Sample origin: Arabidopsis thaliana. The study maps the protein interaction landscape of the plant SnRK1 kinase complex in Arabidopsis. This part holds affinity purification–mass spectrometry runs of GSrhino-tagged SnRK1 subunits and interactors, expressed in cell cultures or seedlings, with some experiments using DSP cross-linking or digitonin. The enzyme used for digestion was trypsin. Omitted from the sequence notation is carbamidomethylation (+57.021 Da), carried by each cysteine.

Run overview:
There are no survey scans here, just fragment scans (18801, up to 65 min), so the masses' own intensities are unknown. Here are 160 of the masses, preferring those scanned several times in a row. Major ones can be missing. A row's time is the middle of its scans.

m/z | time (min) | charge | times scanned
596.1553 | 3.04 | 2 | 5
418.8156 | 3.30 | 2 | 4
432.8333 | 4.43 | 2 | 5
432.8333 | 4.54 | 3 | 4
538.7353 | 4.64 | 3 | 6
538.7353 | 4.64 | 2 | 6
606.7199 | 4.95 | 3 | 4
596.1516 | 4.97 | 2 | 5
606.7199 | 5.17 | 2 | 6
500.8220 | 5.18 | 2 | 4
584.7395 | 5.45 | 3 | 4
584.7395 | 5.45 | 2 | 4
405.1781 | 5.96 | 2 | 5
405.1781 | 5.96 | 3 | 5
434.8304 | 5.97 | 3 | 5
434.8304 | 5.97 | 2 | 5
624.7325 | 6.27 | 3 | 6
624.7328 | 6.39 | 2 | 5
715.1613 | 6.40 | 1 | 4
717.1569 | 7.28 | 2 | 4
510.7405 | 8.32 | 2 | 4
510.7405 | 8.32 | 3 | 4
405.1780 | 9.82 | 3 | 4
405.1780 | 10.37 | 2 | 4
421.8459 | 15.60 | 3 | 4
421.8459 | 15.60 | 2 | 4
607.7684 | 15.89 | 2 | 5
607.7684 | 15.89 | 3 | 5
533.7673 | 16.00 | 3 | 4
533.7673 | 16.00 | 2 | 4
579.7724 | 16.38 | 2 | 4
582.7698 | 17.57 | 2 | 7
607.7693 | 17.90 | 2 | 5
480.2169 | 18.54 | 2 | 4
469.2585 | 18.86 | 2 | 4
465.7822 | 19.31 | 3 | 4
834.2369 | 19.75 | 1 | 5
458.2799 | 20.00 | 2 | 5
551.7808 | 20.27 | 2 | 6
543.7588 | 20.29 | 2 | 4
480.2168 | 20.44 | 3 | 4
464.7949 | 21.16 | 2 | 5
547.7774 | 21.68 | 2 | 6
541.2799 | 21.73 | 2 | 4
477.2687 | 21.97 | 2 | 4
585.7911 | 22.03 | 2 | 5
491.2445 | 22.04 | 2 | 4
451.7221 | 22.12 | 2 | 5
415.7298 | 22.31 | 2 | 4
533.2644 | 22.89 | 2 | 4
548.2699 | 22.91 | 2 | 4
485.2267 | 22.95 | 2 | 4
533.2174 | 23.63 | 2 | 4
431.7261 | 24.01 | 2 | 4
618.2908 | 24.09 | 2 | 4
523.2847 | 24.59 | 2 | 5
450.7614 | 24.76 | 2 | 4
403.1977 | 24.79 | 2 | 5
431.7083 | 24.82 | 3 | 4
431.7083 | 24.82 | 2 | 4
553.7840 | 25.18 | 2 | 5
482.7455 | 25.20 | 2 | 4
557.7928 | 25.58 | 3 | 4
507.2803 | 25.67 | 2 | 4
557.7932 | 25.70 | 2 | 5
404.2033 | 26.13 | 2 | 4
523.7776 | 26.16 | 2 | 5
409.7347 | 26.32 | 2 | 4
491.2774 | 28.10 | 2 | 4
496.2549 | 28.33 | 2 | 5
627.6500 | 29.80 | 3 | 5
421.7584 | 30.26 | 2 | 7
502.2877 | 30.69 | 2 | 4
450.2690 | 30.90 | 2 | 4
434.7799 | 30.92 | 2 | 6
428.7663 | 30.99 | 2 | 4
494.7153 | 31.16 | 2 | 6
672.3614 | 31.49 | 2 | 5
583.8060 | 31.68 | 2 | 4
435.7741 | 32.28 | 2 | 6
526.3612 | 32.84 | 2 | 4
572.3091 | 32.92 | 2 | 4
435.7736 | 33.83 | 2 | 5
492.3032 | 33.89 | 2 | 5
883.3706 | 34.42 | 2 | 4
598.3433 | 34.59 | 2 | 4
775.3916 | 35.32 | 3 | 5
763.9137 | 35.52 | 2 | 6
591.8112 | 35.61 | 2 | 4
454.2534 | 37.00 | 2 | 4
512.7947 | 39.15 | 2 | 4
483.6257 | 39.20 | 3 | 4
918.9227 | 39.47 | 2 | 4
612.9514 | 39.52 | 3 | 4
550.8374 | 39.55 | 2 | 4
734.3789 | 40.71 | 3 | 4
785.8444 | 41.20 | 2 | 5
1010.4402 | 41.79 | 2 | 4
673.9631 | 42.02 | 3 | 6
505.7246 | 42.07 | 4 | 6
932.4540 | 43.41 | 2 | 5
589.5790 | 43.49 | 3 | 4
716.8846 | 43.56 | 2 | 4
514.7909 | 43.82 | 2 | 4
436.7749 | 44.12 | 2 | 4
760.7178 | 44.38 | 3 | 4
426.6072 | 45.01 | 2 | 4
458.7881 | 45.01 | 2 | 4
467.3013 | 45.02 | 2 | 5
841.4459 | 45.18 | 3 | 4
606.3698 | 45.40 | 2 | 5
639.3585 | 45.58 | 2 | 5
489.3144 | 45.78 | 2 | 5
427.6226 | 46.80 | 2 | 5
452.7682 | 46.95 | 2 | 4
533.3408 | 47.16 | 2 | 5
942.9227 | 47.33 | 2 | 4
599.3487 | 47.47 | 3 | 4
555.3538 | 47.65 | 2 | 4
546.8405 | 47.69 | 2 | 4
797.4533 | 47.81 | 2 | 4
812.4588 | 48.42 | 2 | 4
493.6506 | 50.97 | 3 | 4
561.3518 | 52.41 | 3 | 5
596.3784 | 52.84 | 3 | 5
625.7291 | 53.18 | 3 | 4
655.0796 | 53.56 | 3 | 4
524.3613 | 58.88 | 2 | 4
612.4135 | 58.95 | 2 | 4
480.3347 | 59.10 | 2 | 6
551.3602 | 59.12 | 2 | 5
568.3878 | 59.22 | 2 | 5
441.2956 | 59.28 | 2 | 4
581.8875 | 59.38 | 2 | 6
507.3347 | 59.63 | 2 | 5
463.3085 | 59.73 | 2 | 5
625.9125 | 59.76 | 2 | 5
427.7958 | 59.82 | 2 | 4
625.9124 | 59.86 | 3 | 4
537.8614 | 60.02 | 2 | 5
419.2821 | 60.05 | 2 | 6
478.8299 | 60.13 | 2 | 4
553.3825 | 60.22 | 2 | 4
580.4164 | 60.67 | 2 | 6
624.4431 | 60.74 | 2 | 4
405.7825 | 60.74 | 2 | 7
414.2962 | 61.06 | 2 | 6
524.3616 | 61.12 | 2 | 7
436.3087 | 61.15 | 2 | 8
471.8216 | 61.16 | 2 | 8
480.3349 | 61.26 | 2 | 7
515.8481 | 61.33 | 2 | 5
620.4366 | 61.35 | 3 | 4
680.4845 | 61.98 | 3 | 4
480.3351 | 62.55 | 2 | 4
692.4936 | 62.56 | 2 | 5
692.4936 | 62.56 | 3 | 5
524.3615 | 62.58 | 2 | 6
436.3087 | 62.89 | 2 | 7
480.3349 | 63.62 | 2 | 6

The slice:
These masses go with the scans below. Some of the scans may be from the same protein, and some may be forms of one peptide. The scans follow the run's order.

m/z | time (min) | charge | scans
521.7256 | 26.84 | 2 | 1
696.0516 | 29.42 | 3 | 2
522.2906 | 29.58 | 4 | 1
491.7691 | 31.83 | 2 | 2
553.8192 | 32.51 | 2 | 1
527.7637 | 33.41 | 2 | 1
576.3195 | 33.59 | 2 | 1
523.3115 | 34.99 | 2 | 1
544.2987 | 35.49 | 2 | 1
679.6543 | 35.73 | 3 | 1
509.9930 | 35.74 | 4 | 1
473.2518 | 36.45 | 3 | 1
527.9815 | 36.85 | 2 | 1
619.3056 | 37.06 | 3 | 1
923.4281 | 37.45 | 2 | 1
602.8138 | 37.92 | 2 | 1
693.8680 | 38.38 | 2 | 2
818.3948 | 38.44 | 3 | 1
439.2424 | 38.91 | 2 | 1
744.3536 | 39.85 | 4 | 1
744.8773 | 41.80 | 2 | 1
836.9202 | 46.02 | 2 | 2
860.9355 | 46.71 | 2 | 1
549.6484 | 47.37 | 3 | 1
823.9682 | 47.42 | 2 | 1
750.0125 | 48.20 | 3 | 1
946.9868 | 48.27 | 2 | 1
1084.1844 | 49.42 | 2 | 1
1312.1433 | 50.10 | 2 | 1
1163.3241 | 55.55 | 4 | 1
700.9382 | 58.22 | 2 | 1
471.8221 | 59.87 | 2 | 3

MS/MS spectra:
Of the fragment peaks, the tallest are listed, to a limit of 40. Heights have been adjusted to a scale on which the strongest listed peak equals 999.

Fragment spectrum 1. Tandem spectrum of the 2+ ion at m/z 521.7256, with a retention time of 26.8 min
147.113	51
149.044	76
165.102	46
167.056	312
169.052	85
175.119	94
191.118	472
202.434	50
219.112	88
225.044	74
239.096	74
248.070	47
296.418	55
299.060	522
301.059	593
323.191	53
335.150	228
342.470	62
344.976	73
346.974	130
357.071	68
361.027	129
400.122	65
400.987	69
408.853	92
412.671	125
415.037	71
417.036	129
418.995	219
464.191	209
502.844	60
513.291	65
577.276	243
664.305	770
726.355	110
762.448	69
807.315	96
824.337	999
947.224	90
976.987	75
Leading candidate: AFCSLECR (0.99)
Source protein: FCS-Like Zinc finger 5 (FLZ5, Q8VY80) (or a close relative)
Assignments: 824.337 = y6, 664.305 = y5, 191.118 = a2, 577.276 = y4, 335.150 = y2, 464.191 = y3, 412.671 = y6^2+, 807.315 = y6-17, 175.119 = y1, 219.112 = b2, 248.070 = internal CS

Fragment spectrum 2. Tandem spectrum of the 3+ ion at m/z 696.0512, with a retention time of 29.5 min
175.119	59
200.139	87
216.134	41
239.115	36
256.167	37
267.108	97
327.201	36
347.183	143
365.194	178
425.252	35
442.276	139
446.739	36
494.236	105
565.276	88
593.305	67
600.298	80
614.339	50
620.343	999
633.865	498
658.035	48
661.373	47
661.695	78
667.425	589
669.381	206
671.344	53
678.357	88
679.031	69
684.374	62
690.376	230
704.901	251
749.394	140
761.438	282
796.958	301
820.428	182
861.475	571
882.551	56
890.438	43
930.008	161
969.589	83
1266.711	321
Leading candidate: NLHEALAAPAESSKPKPGIR (0.99)
Source protein: Protein METHYLENE BLUE SENSITIVITY 2 (MBS2, Q9FFD8)
Assignments: 620.343 = y18^3+, 667.425 = y6, 861.475 = y17^2+, 633.865 = y12^2+, 1266.711 = y12, 796.958 = y16^2+, 761.438 = y15^2+, 704.901 = y14^2+, 690.376 = parent-17^3+, 669.381 = y13^2+, 820.428 = b8, 365.194 = b3, 930.008 = y18^2+, 347.183 = b3-18, 749.394 = b7, 442.276 = y4, 494.236 = b4, 267.108 = internal HE, 678.357 = b6, 565.276 = b5, 200.139 = a2, 969.589 = y9, 600.298 = internal PAESSK, 175.119 = y1, 882.551 = y8, 658.035 = y19^3+, 216.134 = internal SK, 256.167 = internal ALA, 239.115 = internal HE-28, 327.201 = internal ALAA, 425.252 = y4-17

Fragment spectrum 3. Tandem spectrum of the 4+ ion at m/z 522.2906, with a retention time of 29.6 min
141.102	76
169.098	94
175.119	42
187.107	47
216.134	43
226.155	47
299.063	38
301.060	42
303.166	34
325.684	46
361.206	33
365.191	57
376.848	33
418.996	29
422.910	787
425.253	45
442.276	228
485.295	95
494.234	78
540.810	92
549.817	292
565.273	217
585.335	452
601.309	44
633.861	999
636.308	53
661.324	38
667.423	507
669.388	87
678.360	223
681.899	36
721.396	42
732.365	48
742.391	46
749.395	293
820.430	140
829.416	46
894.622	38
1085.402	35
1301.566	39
The same neutral mass as scan 2, in a different charge state and at about the same time. Recurring here: that scan's b5, b6, b7, b8, y1, y4, y6 and y12^2+.
Leading candidate: NLHEALAAPAESSKPKPGIR (0.99)
Source protein: Protein METHYLENE BLUE SENSITIVITY 2 (MBS2, Q9FFD8)
Assignments: 633.861 = y12^2+, 422.910 = y12^3+, 667.423 = y6, 585.335 = y11^2+, 749.395 = b7, 549.817 = y10^2+, 442.276 = y4, 678.360 = b6, 565.273 = b5, 820.430 = b8, 485.295 = y9^2+, 169.098 = internal AP, 540.810 = y10-18^2+, 494.234 = b4, 141.102 = internal AP-28, 365.191 = b3, 732.365 = b7-17, 226.155 = internal KP, 425.253 = y4-17, 216.134 = internal SK, 175.119 = y1, 721.396 = a7, 661.324 = b6-17, 303.166 = internal SSK

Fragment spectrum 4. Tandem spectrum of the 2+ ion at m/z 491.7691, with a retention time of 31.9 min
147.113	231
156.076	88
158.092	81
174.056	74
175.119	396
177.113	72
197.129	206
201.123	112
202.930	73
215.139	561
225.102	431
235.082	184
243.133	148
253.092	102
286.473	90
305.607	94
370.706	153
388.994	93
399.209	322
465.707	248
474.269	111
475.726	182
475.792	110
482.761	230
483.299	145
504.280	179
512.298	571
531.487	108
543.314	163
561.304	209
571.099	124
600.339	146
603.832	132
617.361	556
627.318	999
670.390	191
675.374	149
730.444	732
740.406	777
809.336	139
Leading candidate: ELLDLSHR (0.98)
Source protein: Protein GID8 homolog (GID8, Q84WK5)
Assignments: 627.318 = y5, 740.406 = y6, 512.298 = y4, 215.139 = a2, 175.119 = y1, 399.209 = y3, 482.761 = parent-18^2+, 370.706 = y6^2+, 243.133 = b2, 201.123 = internal LS, 158.092 = y1-17

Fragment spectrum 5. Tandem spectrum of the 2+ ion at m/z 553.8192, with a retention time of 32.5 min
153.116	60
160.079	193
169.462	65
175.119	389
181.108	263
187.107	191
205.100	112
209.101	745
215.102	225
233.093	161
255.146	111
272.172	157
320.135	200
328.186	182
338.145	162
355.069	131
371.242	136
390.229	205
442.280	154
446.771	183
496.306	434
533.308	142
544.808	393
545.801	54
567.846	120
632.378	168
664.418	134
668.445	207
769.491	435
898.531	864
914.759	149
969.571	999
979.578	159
Leading candidate: HAETILAVPR (0.99)
Source protein: hypothetical protein (AT9943_LOCUS16460, A0A7G2F0D8)
Assignments: 969.571 = y9, 898.531 = y8, 209.101 = b2, 769.491 = y7, 544.808 = parent-18^2+, 175.119 = y1, 181.108 = a2, 668.445 = y6, 320.135 = b3-18, 338.145 = b3, 272.172 = y2, 442.280 = y4, 371.242 = y3, 255.146 = y2-17

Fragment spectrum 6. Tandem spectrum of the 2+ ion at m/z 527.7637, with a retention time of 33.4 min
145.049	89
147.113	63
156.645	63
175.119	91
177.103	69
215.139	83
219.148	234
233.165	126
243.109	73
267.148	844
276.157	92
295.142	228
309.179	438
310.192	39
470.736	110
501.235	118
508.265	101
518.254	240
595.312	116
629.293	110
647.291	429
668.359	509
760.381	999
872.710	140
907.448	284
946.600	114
Leading candidate: FFLENQEK (0.99)
Source protein: Clathrin light chain 3 (At3g51890, F4J5M9)
Assignments: 760.381 = y6, 267.148 = a2, 647.291 = y5, 907.448 = y7, 518.254 = y4, 295.142 = b2, 501.235 = y4-17, 629.293 = y5-18, 276.157 = y2, 243.109 = internal NQ, 147.113 = y1

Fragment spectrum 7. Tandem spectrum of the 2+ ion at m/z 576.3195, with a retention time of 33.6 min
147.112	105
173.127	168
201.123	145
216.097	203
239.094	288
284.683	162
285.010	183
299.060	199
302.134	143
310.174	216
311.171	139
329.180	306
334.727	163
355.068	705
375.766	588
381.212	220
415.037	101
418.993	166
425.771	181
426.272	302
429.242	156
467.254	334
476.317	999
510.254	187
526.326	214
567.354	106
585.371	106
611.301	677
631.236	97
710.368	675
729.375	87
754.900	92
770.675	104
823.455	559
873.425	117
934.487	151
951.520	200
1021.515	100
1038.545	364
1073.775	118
Leading candidate: LSQLVTEAYK (0.99)
Source protein: Nucleoid-associated protein At2g24020, chloroplastic (STIC2, O82230)
Assignments: 611.301 = y5, 710.368 = y6, 823.455 = y7, 1038.545 = y9, 467.254 = y8-18^2+, 329.180 = b3, 381.212 = y3, 310.174 = y2, 216.097 = internal SQ, 951.520 = y8, 510.254 = y4, 173.127 = a2, 934.487 = y8-17, 201.123 = b2, 302.134 = internal TEA, 311.171 = b3-18, 147.112 = y1, 1021.515 = y9-17

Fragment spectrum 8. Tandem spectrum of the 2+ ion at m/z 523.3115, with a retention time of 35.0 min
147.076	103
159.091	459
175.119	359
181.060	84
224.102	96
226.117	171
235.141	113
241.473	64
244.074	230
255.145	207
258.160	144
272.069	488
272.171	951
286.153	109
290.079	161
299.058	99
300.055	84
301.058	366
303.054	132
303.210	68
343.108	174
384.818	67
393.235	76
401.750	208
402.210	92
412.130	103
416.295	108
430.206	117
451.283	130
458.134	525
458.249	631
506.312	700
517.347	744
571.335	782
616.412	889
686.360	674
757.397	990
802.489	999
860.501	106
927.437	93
Leading candidate: GSVWVTLKR (0.99)
Source protein: Signal recognition particle 14 kDa protein (SRP14, O04421)
Assignments: 802.489 = y6, 616.412 = y5, 517.347 = y4, 159.091 = W immonium, 175.119 = y1, 401.750 = y6^2+, 226.117 = b3-18, 451.283 = y7^2+, 430.206 = b4, 416.295 = y3, 402.210 = a4, 393.235 = y6-17^2+, 303.210 = y2

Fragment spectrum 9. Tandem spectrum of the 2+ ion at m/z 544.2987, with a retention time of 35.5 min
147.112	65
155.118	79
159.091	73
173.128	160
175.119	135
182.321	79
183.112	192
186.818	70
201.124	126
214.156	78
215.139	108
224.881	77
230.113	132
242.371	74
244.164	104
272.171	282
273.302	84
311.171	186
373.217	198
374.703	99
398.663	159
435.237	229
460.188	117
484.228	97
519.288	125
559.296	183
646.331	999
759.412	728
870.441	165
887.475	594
Leading candidate: VTQLSWTPR (0.99)
Source protein: Probable prolyl 4-hydroxylase 7 (P4H7, Q8L970)
Assignments: 646.331 = y5, 759.412 = y6, 887.475 = y7, 272.171 = y2, 435.237 = y7-18^2+, 373.217 = y3, 183.112 = b2-18, 311.171 = b3-18, 559.296 = y4, 870.441 = y7-17, 173.128 = a2, 175.119 = y1, 230.113 = internal TQ, 201.124 = b2, 159.091 = W immonium

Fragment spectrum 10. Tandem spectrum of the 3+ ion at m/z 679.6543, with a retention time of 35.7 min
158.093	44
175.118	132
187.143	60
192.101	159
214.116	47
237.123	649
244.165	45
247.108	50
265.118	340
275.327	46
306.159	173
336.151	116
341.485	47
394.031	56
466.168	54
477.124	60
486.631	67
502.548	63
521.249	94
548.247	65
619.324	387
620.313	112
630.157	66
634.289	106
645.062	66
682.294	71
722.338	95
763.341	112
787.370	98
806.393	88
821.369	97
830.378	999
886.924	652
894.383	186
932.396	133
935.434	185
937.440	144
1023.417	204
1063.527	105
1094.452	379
Leading candidate: YTISEADGHKEWVSCVR (0.99)
Source protein: Small ribosomal subunit protein RACK1y (RACK1B, Q9C4Z6)
Assignments: 830.378 = y14^2+, 886.924 = y15^2+, 237.123 = a2, 265.118 = b2, 935.434 = y7, 937.440 = y16^2+, 175.118 = y1, 620.313 = y5, 1063.527 = y8, 821.369 = y14-18^2+, 722.338 = y12^2+, 521.249 = y4, 806.393 = y6, 247.108 = b2-18, 158.093 = y1-17

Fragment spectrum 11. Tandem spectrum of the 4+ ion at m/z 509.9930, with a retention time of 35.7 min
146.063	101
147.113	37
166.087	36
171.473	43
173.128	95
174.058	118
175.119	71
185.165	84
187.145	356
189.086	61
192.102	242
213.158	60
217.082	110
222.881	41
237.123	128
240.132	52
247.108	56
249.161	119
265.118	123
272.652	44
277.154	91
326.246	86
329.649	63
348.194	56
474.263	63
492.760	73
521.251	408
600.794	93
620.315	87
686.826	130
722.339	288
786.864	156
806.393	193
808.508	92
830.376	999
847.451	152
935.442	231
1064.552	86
The same neutral mass as scan 10, at another charge and at about the same time. Recurring here: that scan's b2, y1, y4, y5, y6, y7, y12^2+ and y14^2+.
Leading candidate: YTISEADGHKEWVSCVR (0.99)
Source protein: Small ribosomal subunit protein RACK1y (RACK1B, Q9C4Z6)
Assignments: 830.376 = y14^2+, 521.251 = y4, 722.339 = y12^2+, 935.442 = y7, 806.393 = y6, 786.864 = y13^2+, 686.826 = y11^2+, 237.123 = a2, 265.118 = b2, 217.082 = internal SE, 600.794 = y9^2+, 620.315 = y5, 175.119 = y1, 189.086 = internal SE-28, 247.108 = b2-18

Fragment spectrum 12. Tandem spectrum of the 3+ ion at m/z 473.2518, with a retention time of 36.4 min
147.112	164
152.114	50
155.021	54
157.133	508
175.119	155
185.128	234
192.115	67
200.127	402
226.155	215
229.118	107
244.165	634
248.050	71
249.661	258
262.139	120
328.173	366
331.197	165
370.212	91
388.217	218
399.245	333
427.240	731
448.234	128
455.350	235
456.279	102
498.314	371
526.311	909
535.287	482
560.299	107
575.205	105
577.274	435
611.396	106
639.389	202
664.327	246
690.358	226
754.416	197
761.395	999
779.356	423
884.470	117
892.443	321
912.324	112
Leading candidate: GRNVVLDEFGSPK (0.99)
Source protein: Chaperonin 60 subunit alpha 1, chloroplastic (CPN60A1, P21238)
Assignments: 526.311 = b5, 427.240 = b4, 244.165 = y2, 535.287 = y5, 779.356 = y7, 498.314 = a5, 328.173 = b3, 399.245 = a4, 892.443 = y8, 664.327 = y6, 388.217 = y4, 226.155 = y2-18, 639.389 = b6, 754.416 = b7, 331.197 = y3, 147.112 = y1, 229.118 = internal LD, 611.396 = a6, 370.212 = y4-18

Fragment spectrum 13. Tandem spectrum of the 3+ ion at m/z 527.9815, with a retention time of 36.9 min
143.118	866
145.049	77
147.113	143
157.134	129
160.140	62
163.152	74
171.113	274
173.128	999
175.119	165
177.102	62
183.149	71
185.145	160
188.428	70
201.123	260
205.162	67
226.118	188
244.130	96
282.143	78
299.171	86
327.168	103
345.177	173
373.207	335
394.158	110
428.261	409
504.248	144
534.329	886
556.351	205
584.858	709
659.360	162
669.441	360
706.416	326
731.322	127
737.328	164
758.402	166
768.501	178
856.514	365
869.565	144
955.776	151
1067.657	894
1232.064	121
Leading candidate: GIGSVTPTTVIKPVGR (0.99)
Source protein: E3 ubiquitin-protein ligase HAKAI homolog (HAKAI, Q9LFC0)
Assignments: 173.128 = internal VT-28, 1067.657 = y10, 534.329 = y10^2+, 143.118 = a2, 584.858 = y11^2+, 428.261 = y4, 669.441 = y6, 706.416 = y14^2+, 171.113 = b2, 201.123 = internal VT, 556.351 = y5, 226.118 = internal GSV-18, 768.501 = y7, 345.177 = internal GSVT, 175.119 = y1, 869.565 = y8, 244.130 = internal GSV

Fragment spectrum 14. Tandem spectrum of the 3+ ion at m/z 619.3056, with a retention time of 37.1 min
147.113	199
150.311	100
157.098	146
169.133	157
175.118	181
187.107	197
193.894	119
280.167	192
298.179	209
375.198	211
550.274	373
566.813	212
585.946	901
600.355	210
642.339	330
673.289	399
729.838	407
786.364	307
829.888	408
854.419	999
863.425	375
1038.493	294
Leading candidate: VPSIIFEQEDGQHGGNK selected as M+1 (0.90)
Source protein: hypothetical protein (AT9943_LOCUS16460, A0A7G2F0D8)
Assignments: 585.946 = y16^3+, 829.888 = y15^2+, 729.838 = y13^2+, 673.289 = y12^2+, 786.364 = y14^2+, 375.198 = y4, 147.113 = y1, 169.133 = a2

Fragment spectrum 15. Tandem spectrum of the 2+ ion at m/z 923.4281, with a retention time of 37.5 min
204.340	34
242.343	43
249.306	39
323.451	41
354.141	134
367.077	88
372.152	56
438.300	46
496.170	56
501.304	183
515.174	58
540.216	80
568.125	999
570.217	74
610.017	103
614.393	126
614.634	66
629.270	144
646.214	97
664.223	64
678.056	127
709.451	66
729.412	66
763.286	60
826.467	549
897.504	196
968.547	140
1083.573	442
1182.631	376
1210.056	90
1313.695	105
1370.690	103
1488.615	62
Leading candidate: DDSGTGMVDAAPDIGPTVK (0.99)
Source protein: Ribosome-recycling factor, chloroplastic (F28J7.13, Q9SGJ1)
Assignments: 826.467 = y8, 1083.573 = y11, 1182.631 = y12, 897.504 = y9, 501.304 = y5, 968.547 = y10, 614.393 = y6, 1313.695 = y13, 1370.690 = y14, 646.214 = b7-18, 729.412 = y7, 664.223 = b7, 763.286 = b8, 515.174 = b6-18

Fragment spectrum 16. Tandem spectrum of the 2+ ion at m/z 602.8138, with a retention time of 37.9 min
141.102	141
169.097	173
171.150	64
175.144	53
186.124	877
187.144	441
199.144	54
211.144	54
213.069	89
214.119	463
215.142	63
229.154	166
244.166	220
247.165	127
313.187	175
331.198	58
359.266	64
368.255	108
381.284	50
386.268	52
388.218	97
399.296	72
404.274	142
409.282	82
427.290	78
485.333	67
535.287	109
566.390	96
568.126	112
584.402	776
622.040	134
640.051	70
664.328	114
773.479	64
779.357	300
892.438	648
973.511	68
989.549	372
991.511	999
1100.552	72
Against scan 12, this peptide measures about 213.12 Da lighter. The peaks in common include that scan's y2, y3, y4, y5, y6, y7 and y8. Moved by the same mass: scan 12's b4 to 214.119 (b2 here), b5 to 313.187 (b3 here).
Leading candidate: NVVLDEFGSPK (0.99)
Source protein: Chaperonin 60 subunit alpha 1, chloroplastic (CPN60A1, P21238)
Assignments: 991.511 = y9, 186.124 = a2, 892.438 = y8, 214.119 = b2, 779.357 = y7, 244.166 = y2, 313.187 = b3, 664.328 = y6, 535.287 = y5, 388.218 = y4, 171.150 = internal VV-28, 331.198 = y3, 199.144 = internal VV

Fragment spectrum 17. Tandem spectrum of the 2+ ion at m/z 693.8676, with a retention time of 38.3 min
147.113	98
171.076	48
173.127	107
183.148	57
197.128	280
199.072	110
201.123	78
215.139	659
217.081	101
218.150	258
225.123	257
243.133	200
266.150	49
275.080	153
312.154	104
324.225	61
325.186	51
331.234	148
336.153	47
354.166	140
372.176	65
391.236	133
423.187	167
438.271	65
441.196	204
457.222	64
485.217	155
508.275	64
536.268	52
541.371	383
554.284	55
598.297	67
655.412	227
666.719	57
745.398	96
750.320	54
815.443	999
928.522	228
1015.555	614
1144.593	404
Leading candidate: ELESICNPIIAK (0.99)
Source protein: Heat shock 70 kDa protein 1 (HSP70-1, P22953) (or a close relative)
Assignments: 815.443 = y7, 215.139 = a2, 1015.555 = y9, 1144.593 = y10, 541.371 = y5, 218.150 = y2, 225.123 = b2-18, 928.522 = y8, 655.412 = y6, 441.196 = b4-18, 243.133 = b2, 485.217 = internal ICNP, 275.080 = internal CN, 331.234 = y3, 354.166 = b3-18, 199.072 = internal ES-18, 217.081 = internal ES, 147.113 = y1, 201.123 = y2-17, 438.271 = internal NPII, 372.176 = b3, 508.275 = y9^2+, 324.225 = internal PII, 554.284 = b5-18, 325.186 = internal NPI

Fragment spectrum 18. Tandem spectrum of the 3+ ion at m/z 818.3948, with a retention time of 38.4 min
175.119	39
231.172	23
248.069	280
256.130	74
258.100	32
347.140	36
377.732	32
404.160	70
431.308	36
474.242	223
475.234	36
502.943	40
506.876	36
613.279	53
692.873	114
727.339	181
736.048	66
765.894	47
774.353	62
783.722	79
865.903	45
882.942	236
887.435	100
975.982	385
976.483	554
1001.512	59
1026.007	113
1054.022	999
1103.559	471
Leading candidate: SCVGVWQHDRVEIIANDQGNR (0.99)
Source protein: Heat shock 70 kDa protein 1 (HSP70-1, P22953) (or a close relative)
Assignments: 1054.022 = y18^2+, 976.483 = y16^2+ 13C, 1103.559 = y19^2+, 975.982 = y16^2+, 248.069 = b2, 882.942 = y15^2+, 474.242 = y4, 727.339 = b12^2+, 692.873 = y12^2+, 887.435 = y8, 404.160 = b4, 736.048 = y19^3+, 774.353 = y7, 613.279 = b10^2+, 175.119 = y1, 347.140 = b3

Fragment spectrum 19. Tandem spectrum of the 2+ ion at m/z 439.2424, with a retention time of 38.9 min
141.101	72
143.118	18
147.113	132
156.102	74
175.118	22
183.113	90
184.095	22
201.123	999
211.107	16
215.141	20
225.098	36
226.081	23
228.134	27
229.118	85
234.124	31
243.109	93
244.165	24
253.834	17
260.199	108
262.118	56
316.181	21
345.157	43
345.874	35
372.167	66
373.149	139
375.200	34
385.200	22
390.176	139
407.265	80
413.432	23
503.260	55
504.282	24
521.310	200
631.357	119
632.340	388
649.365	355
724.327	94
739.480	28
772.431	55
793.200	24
Leading candidate: DLQNLFK (0.65)
Source protein: Putative retroelement pol polyprotein (At2g15870, Q9XIL8), if the peptide is right
Assignments: 201.123 = a2, 632.340 = y5-17, 649.365 = y5, 521.310 = y4, 147.113 = y1, 243.109 = internal QN, 229.118 = b2, 407.265 = y3, 503.260 = internal QNLF, 375.200 = internal NLF, 228.134 = internal NL, 504.282 = y4-17, 211.107 = b2-18

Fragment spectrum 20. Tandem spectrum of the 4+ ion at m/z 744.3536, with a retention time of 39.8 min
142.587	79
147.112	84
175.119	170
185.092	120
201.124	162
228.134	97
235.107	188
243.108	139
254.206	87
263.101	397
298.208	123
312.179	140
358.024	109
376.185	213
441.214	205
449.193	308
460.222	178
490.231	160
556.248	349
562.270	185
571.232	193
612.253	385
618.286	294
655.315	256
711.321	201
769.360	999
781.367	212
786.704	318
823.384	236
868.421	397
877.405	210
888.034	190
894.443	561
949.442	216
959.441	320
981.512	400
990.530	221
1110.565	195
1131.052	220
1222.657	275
Leading candidate: FDLNQPSEQEPSDHQIQLVNVDEHR (0.99)
Source protein: FCS-Like Zinc finger 5 (FLZ5, Q8VY80)
Assignments: 769.360 = y6, 981.512 = y8, 263.101 = b2, 868.421 = y7, 556.248 = y4, 618.286 = b5, 1222.657 = y10, 655.315 = y5, 376.185 = b3, 441.214 = y3, 571.232 = internal PSEQE, 235.107 = a2, 175.119 = y1, 490.231 = b4, 312.179 = y2, 243.108 = internal NQ, 185.092 = internal PS, 228.134 = internal LN

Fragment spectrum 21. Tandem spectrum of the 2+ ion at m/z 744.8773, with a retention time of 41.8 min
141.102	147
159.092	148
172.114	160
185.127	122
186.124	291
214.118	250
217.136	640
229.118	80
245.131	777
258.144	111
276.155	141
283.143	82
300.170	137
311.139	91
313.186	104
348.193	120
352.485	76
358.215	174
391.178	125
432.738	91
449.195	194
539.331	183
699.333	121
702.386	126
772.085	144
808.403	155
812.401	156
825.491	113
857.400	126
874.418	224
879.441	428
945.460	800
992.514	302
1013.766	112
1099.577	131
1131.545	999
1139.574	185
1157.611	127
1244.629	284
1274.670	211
Leading candidate: MLIWAQNQLDEK (0.99)
Source protein: a variant or close relative of Protein GID8 homolog (GID8, Q84WK5)
Assignments: 1131.545 = y9, 945.460 = y8, 245.131 = b2, 217.136 = a2, 1244.629 = y10, 874.418 = y7, 358.215 = b3, 159.092 = W immonium, 276.155 = y2, 300.170 = internal IW, 857.400 = y7-17, 391.178 = y3, 258.144 = y2-18, 229.118 = internal LD

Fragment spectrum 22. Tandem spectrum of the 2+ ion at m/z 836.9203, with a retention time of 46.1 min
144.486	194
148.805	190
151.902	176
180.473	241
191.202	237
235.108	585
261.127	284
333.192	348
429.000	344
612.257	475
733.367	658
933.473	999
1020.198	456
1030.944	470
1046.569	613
Leading candidate: M(ox)LSRGLTERYDGTR selected as M+2 (0.60)
Source protein: Poly [ADP-ribose] polymerase (AT9943_LOCUS14638, A0A7G2EWU6), if the peptide is right
Assignments: 333.192 = y3, 261.127 = b2

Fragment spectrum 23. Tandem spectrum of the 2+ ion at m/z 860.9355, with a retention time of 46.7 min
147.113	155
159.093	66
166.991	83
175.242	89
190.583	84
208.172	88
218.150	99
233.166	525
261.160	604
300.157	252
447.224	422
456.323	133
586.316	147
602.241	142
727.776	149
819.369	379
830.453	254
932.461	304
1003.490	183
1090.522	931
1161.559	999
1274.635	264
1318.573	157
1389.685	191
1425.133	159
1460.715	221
Leading candidate: FLADLASAIDEEDIAK (0.99)
Source protein: Alpha-soluble NSF attachment protein 2 (ASNAP2, Q9SPE6) (or a close relative)
Assignments: 1161.559 = y11, 1090.522 = y10, 261.160 = b2, 233.166 = a2, 447.224 = b4, 819.369 = y7, 932.461 = y8, 1274.635 = y12, 300.157 = internal LAD, 1460.715 = y14, 1389.685 = y13, 1003.490 = y9, 147.113 = y1, 218.150 = y2

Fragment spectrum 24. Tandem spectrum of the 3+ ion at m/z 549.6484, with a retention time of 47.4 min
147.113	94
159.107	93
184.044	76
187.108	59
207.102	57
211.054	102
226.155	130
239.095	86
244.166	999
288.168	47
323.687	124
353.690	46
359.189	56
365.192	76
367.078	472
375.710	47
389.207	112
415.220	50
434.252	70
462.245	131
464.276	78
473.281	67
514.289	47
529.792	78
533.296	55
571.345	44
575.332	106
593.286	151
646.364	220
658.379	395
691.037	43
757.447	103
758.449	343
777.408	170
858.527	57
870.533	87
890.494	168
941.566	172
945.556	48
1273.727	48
Leading candidate: MPLNHLALVSVLDPK (0.99)
Source protein: Ribosome-recycling factor, chloroplastic (F28J7.13, Q9SGJ1)
Assignments: 244.166 = y2, 658.379 = y6, 758.449 = y14^2+, 646.364 = internal PLNHLA, 941.566 = y9, 777.408 = b7, 890.494 = b8, 593.286 = b5, 462.245 = internal PLNH, 226.155 = y2-18, 389.207 = b7^2+, 575.332 = internal PLNHL, 757.447 = y7, 147.113 = y1, 870.533 = y8, 529.792 = b10-18^2+, 365.192 = internal LNH, 187.108 = internal VS, 359.189 = y3, 415.220 = internal SVLD, 353.690 = b6^2+, 571.345 = y5

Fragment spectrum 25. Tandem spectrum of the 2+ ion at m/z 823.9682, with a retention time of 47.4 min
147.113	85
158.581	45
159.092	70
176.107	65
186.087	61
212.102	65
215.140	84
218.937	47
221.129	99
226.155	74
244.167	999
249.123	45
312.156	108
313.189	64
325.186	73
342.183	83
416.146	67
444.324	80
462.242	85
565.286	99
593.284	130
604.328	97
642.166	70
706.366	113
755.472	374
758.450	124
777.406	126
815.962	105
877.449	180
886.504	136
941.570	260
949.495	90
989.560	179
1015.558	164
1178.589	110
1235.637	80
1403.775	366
Same neutral mass as scan 24, in a different charge state and at about the same time. The peaks in common include scan 24's b5, b7, y1, y2, y9 and y14^2+.
Leading candidate: MPLNHLALVSVLDPK (0.99)
Source protein: Ribosome-recycling factor, chloroplastic (F28J7.13, Q9SGJ1)
Assignments: 244.167 = y2, 1403.775 = b13, 941.570 = y9, 989.560 = b9, 593.284 = b5, 777.406 = b7, 758.450 = y14^2+, 706.366 = b6, 147.113 = y1, 342.183 = b3, 226.155 = y2-18, 325.186 = internal PLN

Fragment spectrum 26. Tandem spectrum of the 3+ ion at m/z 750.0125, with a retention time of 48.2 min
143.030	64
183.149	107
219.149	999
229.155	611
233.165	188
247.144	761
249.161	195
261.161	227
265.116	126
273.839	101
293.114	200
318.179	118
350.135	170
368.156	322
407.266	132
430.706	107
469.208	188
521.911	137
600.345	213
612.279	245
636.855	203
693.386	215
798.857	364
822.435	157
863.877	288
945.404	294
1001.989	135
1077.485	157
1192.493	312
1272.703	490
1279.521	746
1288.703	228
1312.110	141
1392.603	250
Leading candidate: VFLYEGFLSDEECDHFIK (0.90)
Source protein: Probable prolyl 4-hydroxylase 7 (P4H7, Q8L970)
Assignments: 219.149 = a2, 247.144 = b2, 1279.521 = y10, 798.857 = y13^2+, 1192.493 = y9, 1392.603 = y11, 261.161 = internal FL, 293.114 = internal YE, 233.165 = internal FL-28, 350.135 = internal YEG, 1077.485 = y8, 407.266 = y3, 265.116 = internal YE-28, 318.179 = internal GFL

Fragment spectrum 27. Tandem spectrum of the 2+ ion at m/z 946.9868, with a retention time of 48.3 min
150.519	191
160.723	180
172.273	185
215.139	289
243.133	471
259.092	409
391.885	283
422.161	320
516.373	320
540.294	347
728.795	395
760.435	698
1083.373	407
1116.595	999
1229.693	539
Leading candidate: LEEEYIENICVQILK (0.90)
Source protein: T-complex protein 1 subunit gamma (CCT3, Q84WV1)
Assignments: 1116.595 = y9, 760.435 = y6, 1229.693 = y10, 243.133 = b2, 259.092 = internal EE, 215.139 = a2

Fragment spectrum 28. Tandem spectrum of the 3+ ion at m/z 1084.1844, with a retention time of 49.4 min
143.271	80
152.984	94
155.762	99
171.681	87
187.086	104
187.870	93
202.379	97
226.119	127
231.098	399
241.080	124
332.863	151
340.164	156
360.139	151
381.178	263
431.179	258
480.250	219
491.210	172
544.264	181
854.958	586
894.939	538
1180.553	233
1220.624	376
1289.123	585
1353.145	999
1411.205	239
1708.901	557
Leading candidate: TEEALEFAQEELAPRGEENQAFLEELEK selected as M+1 (0.90)
Source protein: Protein GID8 homolog (GID8, Q84WK5)
Assignments: 1289.123 = y22^2+, 894.939 = y15^2+, 231.098 = b2, 1220.624 = y10, 431.179 = b4, 544.264 = b5, 360.139 = b3

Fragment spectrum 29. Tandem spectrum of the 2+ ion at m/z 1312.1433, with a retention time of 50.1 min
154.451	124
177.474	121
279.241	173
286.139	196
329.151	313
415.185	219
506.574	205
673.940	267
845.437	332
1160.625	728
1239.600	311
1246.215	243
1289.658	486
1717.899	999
Leading candidate: RTLSSTAQTTIEIDSLYEGIDFY (0.60)
Source protein: Heat shock 70 kDa protein 1 (HSP70-1, P22953), if the peptide is right
Assignments: 1717.899 = b16, 1160.625 = b11, 1289.658 = b12, 845.437 = b8, 329.151 = y2, 286.139 = internal GID

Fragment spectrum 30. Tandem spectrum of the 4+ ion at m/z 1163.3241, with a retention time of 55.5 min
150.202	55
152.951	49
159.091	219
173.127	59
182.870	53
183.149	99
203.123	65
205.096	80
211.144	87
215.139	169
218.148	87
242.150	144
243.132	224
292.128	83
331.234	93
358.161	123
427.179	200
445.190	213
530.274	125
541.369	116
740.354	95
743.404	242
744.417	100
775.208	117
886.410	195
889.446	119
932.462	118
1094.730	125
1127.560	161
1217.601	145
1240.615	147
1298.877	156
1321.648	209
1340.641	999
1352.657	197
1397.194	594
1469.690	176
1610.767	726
Leading candidate: IEDSIEQAIQWLEGNQLAEADEFEDKMKELESICNPIIAK selected as M+3 (0.85)
Source protein: Heat shock 70 kDa protein 1 (HSP70-1, P22953)
Assignments: 1340.641 = y23^2+, 1397.194 = y24^2+, 243.132 = b2, 159.091 = W immonium, 445.190 = b4, 427.179 = b4-18, 886.410 = b8, 215.139 = a2, 1127.560 = b10, 1240.615 = y21^2+, 242.150 = internal IQ, 358.161 = b3, 541.369 = y5, 183.149 = internal PI-28, 331.234 = y3, 218.148 = y2, 211.144 = internal PI

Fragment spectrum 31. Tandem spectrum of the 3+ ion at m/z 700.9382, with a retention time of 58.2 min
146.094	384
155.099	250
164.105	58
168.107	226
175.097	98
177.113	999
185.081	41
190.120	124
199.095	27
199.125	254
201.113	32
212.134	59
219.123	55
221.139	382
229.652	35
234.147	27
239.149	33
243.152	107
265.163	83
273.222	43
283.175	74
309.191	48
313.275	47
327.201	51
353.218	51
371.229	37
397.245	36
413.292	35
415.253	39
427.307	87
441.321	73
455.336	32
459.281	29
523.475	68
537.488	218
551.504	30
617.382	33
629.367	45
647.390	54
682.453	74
Leading candidate: no confident match

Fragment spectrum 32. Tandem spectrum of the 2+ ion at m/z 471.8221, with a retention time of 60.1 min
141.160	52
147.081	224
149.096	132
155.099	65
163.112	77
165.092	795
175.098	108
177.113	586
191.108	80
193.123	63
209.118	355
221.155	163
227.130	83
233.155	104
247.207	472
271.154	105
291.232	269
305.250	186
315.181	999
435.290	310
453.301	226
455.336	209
Leading candidate: unidentified

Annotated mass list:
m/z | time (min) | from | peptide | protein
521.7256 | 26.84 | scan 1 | AFCSLECR | FLZ5 (or a close relative)
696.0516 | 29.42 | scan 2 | NLHEALAAPAESSKPKPGIR | MBS2
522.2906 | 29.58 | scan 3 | NLHEALAAPAESSKPKPGIR | MBS2
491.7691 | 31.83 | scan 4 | ELLDLSHR | GID8
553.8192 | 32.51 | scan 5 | HAETILAVPR | hypothetical protein (A0A7G2F0D8)
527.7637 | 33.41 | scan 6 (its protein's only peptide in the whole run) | FFLENQEK | At3g51890 (rests on one peptide)
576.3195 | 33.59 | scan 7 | LSQLVTEAYK | STIC2
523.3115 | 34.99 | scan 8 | GSVWVTLKR | SRP14
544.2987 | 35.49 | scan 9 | VTQLSWTPR | P4H7
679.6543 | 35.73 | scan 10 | YTISEADGHKEWVSCVR | RACK1B
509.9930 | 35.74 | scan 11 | YTISEADGHKEWVSCVR | RACK1B
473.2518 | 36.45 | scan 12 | GRNVVLDEFGSPK | CPN60A1
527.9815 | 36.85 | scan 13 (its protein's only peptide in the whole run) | GIGSVTPTTVIKPVGR | HAKAI (rests on one peptide)
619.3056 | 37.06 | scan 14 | VPSIIFEQEDGQHGGNK selected as M+1 | hypothetical protein (A0A7G2F0D8)
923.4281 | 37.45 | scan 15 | DDSGTGMVDAAPDIGPTVK | F28J7.13
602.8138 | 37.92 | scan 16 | NVVLDEFGSPK | CPN60A1
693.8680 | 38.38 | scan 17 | ELESICNPIIAK | HSP70-1 (or a close relative)
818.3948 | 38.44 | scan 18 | SCVGVWQHDRVEIIANDQGNR | HSP70-1 (or a close relative)
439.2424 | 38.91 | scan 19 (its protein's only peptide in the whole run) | DLQNLFK (uncertain) | Putative retroelement pol polyprotein (Q9XIL8), if the peptide is right (rests on one peptide)
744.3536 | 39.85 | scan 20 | FDLNQPSEQEPSDHQIQLVNVDEHR | FLZ5
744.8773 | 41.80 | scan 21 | MLIWAQNQLDEK | a variant or close relative of GID8
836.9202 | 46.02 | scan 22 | M(ox)LSRGLTERYDGTR selected as M+2 (uncertain) | Poly [ADP-ribose] polymerase (A0A7G2EWU6), if the peptide is right
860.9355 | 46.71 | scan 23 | FLADLASAIDEEDIAK | ASNAP2 (or a close relative)
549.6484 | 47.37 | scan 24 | MPLNHLALVSVLDPK | F28J7.13
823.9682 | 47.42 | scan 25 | MPLNHLALVSVLDPK | F28J7.13
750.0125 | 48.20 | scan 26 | VFLYEGFLSDEECDHFIK | P4H7
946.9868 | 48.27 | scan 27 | LEEEYIENICVQILK | CCT3
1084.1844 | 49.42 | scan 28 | TEEALEFAQEELAPRGEENQAFLEELEK selected as M+1 | GID8
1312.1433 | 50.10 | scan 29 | RTLSSTAQTTIEIDSLYEGIDFY (uncertain) | HSP70-1, if the peptide is right
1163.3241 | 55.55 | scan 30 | IEDSIEQAIQWLEGNQLAEADEFEDKMKELESICNPIIAK selected as M+3 | HSP70-1
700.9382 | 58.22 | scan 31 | not assigned | -
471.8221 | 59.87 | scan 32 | not assigned | -

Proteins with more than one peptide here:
- Scans 1 and 20: 2 peptides of FCS-Like Zinc finger 5 (FLZ5, Q8VY80). These scans cover residues 22-46 and 103-110 of its 147 residues. 1 of the peptides could also come from a close relative.
- Scans 4, 21 and 28: 3 peptides of Protein GID8 homolog (GID8, Q84WK5) or of its close relatives.
- Scans 5 and 14: 2 peptides of hypothetical protein (AT9943_LOCUS16460, A0A7G2F0D8). These scans cover residues 50-59 and 76-92 of its 277 residues.
- Scans 9 and 26: 2 peptides of Probable prolyl 4-hydroxylase 7 (P4H7, Q8L970). These scans cover residues 56-82 of its 316 residues.
- Scans 12 and 16: 2 peptides of Chaperonin 60 subunit alpha 1, chloroplastic (CPN60A1, P21238). These scans cover residues 80-92 of its 586 residues.
- Scans 15, 24 and 25: 2 peptides of Ribosome-recycling factor, chloroplastic (F28J7.13, Q9SGJ1). These scans cover residues 71-89 and 132-146 of its 284 residues.
- Scans 17, 18 and 30: 3 peptides of Heat shock 70 kDa protein 1 (HSP70-1, P22953). These scans cover residues 19-39 and 576-615 of its 651 residues. 2 of the peptides could also come from a close relative. Scan 29 may belong here too.